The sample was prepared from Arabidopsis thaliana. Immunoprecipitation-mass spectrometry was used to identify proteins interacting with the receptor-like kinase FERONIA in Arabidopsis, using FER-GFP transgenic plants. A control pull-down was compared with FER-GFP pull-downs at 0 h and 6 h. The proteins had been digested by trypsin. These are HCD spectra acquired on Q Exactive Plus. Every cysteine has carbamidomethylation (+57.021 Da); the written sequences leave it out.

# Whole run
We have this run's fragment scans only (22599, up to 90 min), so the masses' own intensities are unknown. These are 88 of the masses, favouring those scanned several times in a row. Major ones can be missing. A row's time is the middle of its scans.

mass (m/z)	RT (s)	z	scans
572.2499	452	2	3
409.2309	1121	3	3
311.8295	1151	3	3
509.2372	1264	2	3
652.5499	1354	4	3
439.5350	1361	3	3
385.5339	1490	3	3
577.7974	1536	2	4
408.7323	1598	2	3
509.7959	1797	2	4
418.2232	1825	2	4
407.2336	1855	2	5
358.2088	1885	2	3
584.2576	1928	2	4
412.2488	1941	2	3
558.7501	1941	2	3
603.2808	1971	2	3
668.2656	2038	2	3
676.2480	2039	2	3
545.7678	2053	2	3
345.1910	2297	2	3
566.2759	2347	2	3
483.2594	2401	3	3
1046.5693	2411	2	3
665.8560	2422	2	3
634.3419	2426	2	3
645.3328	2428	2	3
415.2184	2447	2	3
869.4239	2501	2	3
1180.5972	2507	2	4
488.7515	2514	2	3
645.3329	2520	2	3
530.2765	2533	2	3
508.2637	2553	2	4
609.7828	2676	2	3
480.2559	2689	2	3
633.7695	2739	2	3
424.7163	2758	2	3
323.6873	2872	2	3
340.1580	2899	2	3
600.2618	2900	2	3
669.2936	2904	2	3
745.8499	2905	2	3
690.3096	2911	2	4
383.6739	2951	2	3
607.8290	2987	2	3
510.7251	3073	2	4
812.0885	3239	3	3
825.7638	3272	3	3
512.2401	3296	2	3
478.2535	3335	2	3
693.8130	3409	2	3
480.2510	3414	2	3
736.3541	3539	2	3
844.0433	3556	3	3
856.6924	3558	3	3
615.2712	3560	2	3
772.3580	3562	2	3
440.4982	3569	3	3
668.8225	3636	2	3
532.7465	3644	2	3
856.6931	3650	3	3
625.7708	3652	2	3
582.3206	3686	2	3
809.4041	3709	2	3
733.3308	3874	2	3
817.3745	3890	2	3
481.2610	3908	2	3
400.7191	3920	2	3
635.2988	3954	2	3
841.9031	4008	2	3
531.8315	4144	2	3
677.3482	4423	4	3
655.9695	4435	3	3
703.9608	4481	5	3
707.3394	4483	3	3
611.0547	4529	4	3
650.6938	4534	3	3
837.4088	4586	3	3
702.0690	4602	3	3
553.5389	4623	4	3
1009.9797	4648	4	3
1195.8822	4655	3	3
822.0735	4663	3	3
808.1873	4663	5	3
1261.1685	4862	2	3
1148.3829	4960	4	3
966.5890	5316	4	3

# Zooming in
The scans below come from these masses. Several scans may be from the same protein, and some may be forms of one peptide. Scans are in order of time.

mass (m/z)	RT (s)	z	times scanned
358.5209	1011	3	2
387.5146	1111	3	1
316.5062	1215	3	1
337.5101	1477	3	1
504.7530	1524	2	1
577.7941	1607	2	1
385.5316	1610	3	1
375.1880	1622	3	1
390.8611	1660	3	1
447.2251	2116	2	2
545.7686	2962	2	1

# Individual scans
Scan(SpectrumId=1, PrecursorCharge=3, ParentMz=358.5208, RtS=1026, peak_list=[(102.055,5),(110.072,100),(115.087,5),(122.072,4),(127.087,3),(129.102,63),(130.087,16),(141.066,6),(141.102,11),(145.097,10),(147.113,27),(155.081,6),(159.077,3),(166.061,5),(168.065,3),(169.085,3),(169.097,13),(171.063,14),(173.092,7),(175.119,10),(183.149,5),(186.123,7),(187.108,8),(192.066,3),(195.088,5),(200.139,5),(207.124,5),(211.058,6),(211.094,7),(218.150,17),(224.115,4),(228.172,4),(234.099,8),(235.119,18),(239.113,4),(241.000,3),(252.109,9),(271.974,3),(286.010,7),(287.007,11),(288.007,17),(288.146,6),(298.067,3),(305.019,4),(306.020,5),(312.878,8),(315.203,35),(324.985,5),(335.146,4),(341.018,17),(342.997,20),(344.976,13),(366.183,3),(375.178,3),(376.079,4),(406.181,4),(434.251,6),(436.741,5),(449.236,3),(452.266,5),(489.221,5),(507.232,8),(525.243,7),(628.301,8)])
Top candidate: GGHTATPHPAK
Assignment confidence: high
Runners-up: none
Protein: Histone deacetylase HDT2 (HDT2, Q56WH4)
Ions assigned: 147.113 -> y1 | 218.150 -> y2 | 315.203 -> y3 | 452.266 -> y4 | 252.109 -> b3 | 525.243 -> b6 | 129.102 -> y1-H2O | 130.087 -> y1-NH3 | 200.139 -> y2-H2O | 434.251 -> y4-H2O | 234.099 -> b3-H2O | 335.146 -> b4-H2O | 406.181 -> b5-H2O | 507.232 -> b6-H2O | 224.115 -> a3 | 110.072 -> immonium H

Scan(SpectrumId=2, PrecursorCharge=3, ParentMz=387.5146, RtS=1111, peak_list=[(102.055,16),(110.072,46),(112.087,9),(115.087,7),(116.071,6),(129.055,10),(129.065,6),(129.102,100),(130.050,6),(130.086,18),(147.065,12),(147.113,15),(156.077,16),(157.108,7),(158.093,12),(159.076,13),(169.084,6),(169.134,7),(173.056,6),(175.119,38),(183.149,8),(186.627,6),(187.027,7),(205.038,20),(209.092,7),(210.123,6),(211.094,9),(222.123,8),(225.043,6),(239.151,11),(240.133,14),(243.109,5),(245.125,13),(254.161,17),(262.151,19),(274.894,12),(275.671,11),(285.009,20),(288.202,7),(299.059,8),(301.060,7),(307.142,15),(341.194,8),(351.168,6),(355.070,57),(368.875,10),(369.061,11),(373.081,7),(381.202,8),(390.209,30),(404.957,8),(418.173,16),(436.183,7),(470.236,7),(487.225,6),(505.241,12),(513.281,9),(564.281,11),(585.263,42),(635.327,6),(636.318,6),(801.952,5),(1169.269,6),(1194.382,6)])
Top candidate: RPSEDADGASR
Assignment confidence: high
Runners-up: none
Protein: RGG repeats nuclear RNA binding protein C (RGGC, Q9LVT8)
Ions assigned: 175.119 -> y1 | 262.151 -> y2 | 390.209 -> y4 | 505.241 -> y5 | 254.161 -> b2 | 341.194 -> b3 | 470.236 -> b4 | 585.263 -> b5 | 157.108 -> y1-H2O | 158.093 -> y1-NH3 | 245.125 -> y2-NH3 | 487.225 -> y5-H2O | 102.055 -> immonium E | 112.087 -> immonium R-NH3

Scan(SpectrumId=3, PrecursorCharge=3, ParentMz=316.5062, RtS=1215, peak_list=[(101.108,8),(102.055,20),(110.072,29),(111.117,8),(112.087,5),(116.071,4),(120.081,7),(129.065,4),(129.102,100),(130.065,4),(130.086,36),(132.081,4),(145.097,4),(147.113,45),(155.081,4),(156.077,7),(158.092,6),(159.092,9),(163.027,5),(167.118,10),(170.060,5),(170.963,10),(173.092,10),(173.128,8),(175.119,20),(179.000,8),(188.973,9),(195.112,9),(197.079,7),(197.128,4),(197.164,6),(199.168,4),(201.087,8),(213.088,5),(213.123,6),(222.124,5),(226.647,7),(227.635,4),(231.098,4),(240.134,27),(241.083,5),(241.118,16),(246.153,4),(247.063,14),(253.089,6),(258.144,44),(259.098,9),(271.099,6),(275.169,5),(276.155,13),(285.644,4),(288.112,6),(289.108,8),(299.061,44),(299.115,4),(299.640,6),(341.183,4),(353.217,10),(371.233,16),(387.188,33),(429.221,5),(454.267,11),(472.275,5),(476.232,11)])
Top candidate: KELTAEEK
Assignment confidence: fairly high
Runners-up: none
Protein: RGG repeats nuclear RNA binding protein C (RGGC, Q9LVT8)
Ions assigned: 147.113 -> y1 | 276.155 -> y2 | 476.232 -> y4 | 258.144 -> b2 | 371.233 -> b3 | 472.275 -> b4 | 129.102 -> y1-H2O | 130.086 -> y1-NH3 | 387.188 -> y3-H2O | 240.134 -> b2-H2O | 241.118 -> b2-NH3 | 353.217 -> b3-H2O | 454.267 -> b4-H2O | 227.635 -> b4-H2O(2+) | 101.108 -> a1 | 102.055 -> immonium E

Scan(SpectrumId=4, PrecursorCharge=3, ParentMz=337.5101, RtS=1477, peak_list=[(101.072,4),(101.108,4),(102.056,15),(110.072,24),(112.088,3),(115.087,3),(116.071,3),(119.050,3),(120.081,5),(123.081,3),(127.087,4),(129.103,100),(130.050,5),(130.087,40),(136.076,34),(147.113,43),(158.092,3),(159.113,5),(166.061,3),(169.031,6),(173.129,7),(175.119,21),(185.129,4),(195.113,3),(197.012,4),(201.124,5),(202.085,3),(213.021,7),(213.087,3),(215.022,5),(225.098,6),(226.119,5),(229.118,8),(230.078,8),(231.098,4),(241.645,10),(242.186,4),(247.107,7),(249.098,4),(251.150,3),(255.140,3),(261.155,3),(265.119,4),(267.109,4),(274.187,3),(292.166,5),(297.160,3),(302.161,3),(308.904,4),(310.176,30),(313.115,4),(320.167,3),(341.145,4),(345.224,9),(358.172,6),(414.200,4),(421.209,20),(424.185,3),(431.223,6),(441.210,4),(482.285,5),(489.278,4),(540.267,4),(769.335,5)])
Top candidate: LKNDTEYK
Assignment confidence: fairly high
Runners-up: none
Protein: Small ribosomal subunit protein eS7y (RPS7B, Q9M885)
Ions assigned: 147.113 -> y1 | 310.176 -> y2 | 540.267 -> y4 | 769.335 -> y6 | 242.186 -> b2 | 129.103 -> y1-H2O | 130.087 -> y1-NH3 | 292.166 -> y2-H2O | 421.209 -> y3-H2O | 358.172 -> internal KND | 101.108 -> immonium K | 102.056 -> immonium E | 136.076 -> immonium Y

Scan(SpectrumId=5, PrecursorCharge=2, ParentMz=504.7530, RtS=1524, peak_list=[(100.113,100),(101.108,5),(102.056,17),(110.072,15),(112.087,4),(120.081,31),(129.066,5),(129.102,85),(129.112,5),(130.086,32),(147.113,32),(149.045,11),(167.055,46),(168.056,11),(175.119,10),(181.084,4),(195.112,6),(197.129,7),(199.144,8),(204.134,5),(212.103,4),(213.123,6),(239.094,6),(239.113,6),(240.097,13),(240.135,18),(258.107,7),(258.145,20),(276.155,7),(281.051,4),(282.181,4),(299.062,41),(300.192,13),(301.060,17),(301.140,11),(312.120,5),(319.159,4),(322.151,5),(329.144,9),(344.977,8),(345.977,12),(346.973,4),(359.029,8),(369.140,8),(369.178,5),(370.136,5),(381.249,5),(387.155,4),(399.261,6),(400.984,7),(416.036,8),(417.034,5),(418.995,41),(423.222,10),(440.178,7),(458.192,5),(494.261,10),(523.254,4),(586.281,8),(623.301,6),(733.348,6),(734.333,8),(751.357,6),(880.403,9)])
Top candidate: KEQEAFEK
Assignment confidence: high
Runners-up: none
Protein: NADH dehydrogenase [ubiquinone] 1 alpha subcomplex subunit 8-A (At3g06310, Q9SQT4) (or a close relative)
Ions assigned: 147.113 -> y1 | 276.155 -> y2 | 423.222 -> y3 | 494.261 -> y4 | 623.301 -> y5 | 751.357 -> y6 | 880.403 -> y7 | 258.145 -> b2 | 586.281 -> b5 | 733.348 -> b6 | 129.102 -> y1-H2O | 130.086 -> y1-NH3 | 734.333 -> y6-NH3 | 240.135 -> b2-H2O | 369.178 -> b3-NH3 | 101.108 -> a1 | 329.144 -> internal QEA | 102.056 -> immonium E | 120.081 -> immonium F

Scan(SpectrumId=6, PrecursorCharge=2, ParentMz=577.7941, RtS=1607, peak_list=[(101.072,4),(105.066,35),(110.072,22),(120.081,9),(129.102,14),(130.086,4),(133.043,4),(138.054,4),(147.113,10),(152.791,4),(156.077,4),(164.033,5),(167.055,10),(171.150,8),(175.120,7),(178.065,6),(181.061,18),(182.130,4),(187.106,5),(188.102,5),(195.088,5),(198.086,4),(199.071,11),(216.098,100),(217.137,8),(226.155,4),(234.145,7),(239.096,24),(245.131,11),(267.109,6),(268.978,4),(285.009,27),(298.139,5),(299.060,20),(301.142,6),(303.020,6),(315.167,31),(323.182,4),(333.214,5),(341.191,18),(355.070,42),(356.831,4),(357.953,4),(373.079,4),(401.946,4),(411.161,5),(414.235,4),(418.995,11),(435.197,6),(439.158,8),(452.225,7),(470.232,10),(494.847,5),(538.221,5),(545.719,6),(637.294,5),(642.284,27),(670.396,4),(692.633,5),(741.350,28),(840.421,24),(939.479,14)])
Top candidate: SQVVVGDEHGK
Assignment confidence: high
Runners-up: none
Protein: Thiohydroximate-O-sulfate sulfur/sulfate-lyase (nitrile-forming) NSP1 (NSP1, Q9SDM9) (or a close relative)
Ions assigned: 147.113 -> y1 | 341.191 -> y3 | 470.232 -> y4 | 642.284 -> y6 | 741.350 -> y7 | 840.421 -> y8 | 939.479 -> y9 | 216.098 -> b2 | 315.167 -> b3 | 414.235 -> b4 | 129.102 -> y1-H2O | 130.086 -> y1-NH3 | 187.106 -> y2-NH3 | 323.182 -> y3-H2O | 452.225 -> y4-H2O | 198.086 -> b2-H2O | 199.071 -> b2-NH3 | 298.139 -> b3-NH3 | 188.102 -> a2 | 195.088 -> internal HG | 267.109 -> internal EH | 439.158 -> internal GDEH | 101.072 -> immonium Q | 110.072 -> immonium H

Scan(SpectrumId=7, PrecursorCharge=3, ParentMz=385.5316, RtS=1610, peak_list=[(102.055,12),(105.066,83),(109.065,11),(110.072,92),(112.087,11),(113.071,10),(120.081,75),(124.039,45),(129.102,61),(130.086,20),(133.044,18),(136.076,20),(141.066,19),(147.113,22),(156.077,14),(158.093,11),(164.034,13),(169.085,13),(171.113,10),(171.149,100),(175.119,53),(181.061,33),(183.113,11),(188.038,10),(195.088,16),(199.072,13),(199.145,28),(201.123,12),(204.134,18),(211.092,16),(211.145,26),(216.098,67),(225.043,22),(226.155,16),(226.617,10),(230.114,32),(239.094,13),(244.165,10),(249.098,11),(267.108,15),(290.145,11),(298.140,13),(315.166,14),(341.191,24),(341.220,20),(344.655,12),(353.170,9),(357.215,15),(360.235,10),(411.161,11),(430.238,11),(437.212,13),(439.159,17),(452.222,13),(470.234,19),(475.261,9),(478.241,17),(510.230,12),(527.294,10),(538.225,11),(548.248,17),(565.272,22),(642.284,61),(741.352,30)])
Same neutral mass as scan 6, in a different charge state and at about the same time. Recurring here: that scan's b2, b3, y1, y3, y4, y6 and y7.
Top candidate: SQVVVGDEHGK
Assignment confidence: high
Runners-up: none
Protein: Thiohydroximate-O-sulfate sulfur/sulfate-lyase (nitrile-forming) NSP1 (NSP1, Q9SDM9) (or a close relative)
Ions assigned: 147.113 -> y1 | 204.134 -> y2 | 341.191 -> y3 | 470.234 -> y4 | 642.284 -> y6 | 741.352 -> y7 | 216.098 -> b2 | 315.166 -> b3 | 129.102 -> y1-H2O | 130.086 -> y1-NH3 | 452.222 -> y4-H2O | 226.617 -> y4-H2O(2+) | 199.072 -> b2-NH3 | 298.140 -> b3-NH3 | 439.159 -> internal GDEH | 102.055 -> immonium E | 110.072 -> immonium H

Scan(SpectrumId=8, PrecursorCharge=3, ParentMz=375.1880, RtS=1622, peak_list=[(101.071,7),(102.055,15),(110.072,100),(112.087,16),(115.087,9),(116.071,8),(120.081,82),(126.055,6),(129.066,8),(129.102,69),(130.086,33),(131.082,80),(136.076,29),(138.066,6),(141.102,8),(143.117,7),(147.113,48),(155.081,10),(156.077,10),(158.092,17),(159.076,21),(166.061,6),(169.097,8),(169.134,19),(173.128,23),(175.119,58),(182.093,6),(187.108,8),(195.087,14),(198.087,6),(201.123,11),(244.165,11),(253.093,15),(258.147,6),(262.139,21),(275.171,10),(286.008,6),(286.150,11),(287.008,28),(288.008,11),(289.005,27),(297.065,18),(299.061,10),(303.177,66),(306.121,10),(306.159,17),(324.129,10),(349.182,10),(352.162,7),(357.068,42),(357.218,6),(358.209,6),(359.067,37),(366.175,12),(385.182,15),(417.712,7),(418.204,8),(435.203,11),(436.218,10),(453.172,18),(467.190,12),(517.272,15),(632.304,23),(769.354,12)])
Top candidate: SAPVHDVDQR
Assignment confidence: high
Runners-up: none
Protein: hypothetical protein (AT9943_LOCUS1658, A0A7G2DWH1)
Ions assigned: 175.119 -> y1 | 303.177 -> y2 | 418.204 -> y3 | 517.272 -> y4 | 632.304 -> y5 | 769.354 -> y6 | 385.182 -> y6(2+) | 159.076 -> b2 | 158.092 -> y1-NH3 | 286.150 -> y2-NH3 | 131.082 -> a2 | 352.162 -> internal VHD | 467.190 -> internal HDVD | 101.071 -> immonium Q | 110.072 -> immonium H | 112.087 -> immonium R-NH3

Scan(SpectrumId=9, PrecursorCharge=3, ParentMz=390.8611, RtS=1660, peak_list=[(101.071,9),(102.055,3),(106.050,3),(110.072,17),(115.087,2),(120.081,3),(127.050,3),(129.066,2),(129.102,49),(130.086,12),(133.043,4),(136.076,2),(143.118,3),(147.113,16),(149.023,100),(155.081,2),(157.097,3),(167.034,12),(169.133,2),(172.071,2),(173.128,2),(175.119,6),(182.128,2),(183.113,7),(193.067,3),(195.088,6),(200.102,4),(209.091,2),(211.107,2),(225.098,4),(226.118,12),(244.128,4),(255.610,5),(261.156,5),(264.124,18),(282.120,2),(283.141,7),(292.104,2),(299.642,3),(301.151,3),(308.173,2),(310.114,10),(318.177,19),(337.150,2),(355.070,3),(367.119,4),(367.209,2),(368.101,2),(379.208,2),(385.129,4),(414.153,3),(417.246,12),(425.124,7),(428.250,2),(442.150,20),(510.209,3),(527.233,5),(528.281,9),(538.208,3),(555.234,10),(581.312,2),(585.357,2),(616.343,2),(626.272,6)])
Top candidate: CSHGIAQVGNK
Assignment confidence: high
Runners-up: none
Protein: Thiohydroximate-O-sulfate sulfur/sulfate-lyase (nitrile-forming) NSP1 (NSP1, Q9SDM9) (or a close relative)
Ions assigned: 147.113 -> y1 | 261.156 -> y2 | 318.177 -> y3 | 417.246 -> y4 | 616.343 -> y6 | 385.129 -> b3 | 193.067 -> b3(2+) | 442.150 -> b4 | 555.234 -> b5 | 626.272 -> b6 | 129.102 -> y1-H2O | 130.086 -> y1-NH3 | 244.128 -> y2-NH3 | 301.151 -> y3-NH3 | 528.281 -> y5-NH3 | 367.119 -> b3-H2O | 133.043 -> a1 | 414.153 -> a4 | 282.120 -> internal SHG | 308.173 -> internal HGI | 379.208 -> internal HGIA | 101.071 -> immonium Q | 110.072 -> immonium H

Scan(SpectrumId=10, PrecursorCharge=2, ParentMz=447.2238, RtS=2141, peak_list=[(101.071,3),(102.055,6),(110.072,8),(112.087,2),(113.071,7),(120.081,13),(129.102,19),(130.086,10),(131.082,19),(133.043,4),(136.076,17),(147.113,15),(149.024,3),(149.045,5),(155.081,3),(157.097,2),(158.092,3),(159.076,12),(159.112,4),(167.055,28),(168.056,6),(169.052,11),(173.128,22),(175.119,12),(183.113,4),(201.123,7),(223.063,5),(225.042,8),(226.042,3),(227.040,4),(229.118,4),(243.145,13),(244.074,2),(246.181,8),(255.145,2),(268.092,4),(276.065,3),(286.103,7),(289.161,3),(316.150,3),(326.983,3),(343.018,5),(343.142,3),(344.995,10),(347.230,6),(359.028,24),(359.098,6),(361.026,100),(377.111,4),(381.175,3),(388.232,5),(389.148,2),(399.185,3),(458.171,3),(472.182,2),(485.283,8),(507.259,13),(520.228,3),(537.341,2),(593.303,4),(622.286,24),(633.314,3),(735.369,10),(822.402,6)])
Top candidate: ASLDCTVK
Assignment confidence: high
Runners-up: none
Protein: Histone deacetylase HDT2 (HDT2, Q56WH4)
Ions assigned: 147.113 -> y1 | 246.181 -> y2 | 347.230 -> y3 | 507.259 -> y4 | 622.286 -> y5 | 735.369 -> y6 | 822.402 -> y7 | 159.076 -> b2 | 129.102 -> y1-H2O | 130.086 -> y1-NH3 | 131.082 -> a2 | 316.150 -> internal SLD | 377.111 -> internal DCT | 389.148 -> internal LDC | 133.043 -> immonium C(cam)

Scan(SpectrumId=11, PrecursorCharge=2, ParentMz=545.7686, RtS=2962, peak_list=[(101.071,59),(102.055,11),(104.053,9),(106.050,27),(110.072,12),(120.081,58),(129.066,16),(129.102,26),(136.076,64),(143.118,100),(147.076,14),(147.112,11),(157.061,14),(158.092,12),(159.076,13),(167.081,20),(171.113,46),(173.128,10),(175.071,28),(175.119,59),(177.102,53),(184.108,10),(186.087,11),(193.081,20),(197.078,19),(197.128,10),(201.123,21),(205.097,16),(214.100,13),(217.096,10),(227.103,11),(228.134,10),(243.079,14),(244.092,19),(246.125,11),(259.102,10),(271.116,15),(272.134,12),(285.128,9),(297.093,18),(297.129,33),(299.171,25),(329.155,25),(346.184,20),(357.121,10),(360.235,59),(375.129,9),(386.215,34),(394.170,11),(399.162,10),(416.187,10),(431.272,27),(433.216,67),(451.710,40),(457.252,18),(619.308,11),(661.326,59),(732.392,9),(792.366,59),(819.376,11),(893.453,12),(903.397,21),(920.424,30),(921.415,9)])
Top candidate: AVQMDISGNR
Assignment confidence: high
Runners-up: none
Protein: Small ribosomal subunit protein eS7y (RPS7B, Q9M885)
Ions assigned: 175.119 -> y1 | 346.184 -> y3 | 433.216 -> y4 | 661.326 -> y6 | 792.366 -> y7 | 920.424 -> y8 | 171.113 -> b2 | 299.171 -> b3 | 158.092 -> y1-NH3 | 272.134 -> y2-NH3 | 329.155 -> y3-NH3 | 416.187 -> y4-NH3 | 903.397 -> y8-NH3 | 451.710 -> y8-H2O(2+) | 143.118 -> a2 | 259.102 -> internal SGN | 101.071 -> immonium Q | 104.053 -> immonium M

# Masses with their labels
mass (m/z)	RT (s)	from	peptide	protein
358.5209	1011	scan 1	GGHTATPHPAK	HDT2
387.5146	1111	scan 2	RPSEDADGASR	RGGC
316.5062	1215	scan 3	KELTAEEK	RGGC
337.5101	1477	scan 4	LKNDTEYK	RPS7B
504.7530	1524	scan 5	KEQEAFEK	At3g06310 (or a close relative)
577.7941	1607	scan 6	SQVVVGDEHGK	NSP1 (or a close relative)
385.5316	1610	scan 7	SQVVVGDEHGK	NSP1 (or a close relative)
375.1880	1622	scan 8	SAPVHDVDQR	hypothetical protein (A0A7G2DWH1)
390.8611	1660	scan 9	CSHGIAQVGNK	NSP1 (or a close relative)
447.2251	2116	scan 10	ASLDCTVK	HDT2
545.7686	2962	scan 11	AVQMDISGNR	RPS7B

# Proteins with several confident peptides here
- Scans 1 and 10: 2 peptides of Histone deacetylase HDT2 (HDT2, Q56WH4). These scans cover residues 29-36 and 244-254 of its 306 residues.
- Scans 2 and 3: 2 peptides of RGG repeats nuclear RNA binding protein C (RGGC, Q9LVT8). These scans cover residues 105-115 and 211-218 of its 357 residues.
- Scans 4 and 11: 2 peptides of Small ribosomal subunit protein eS7y (RPS7B, Q9M885). These scans cover residues 49-58 and 159-166 of its 191 residues.
- Scans 6, 7 and 9: 2 peptides of Thiohydroximate-O-sulfate sulfur/sulfate-lyase (nitrile-forming) NSP1 (NSP1, Q9SDM9). These scans cover residues 47-57 and 167-177 of its 470 residues. Each could also come from a close relative.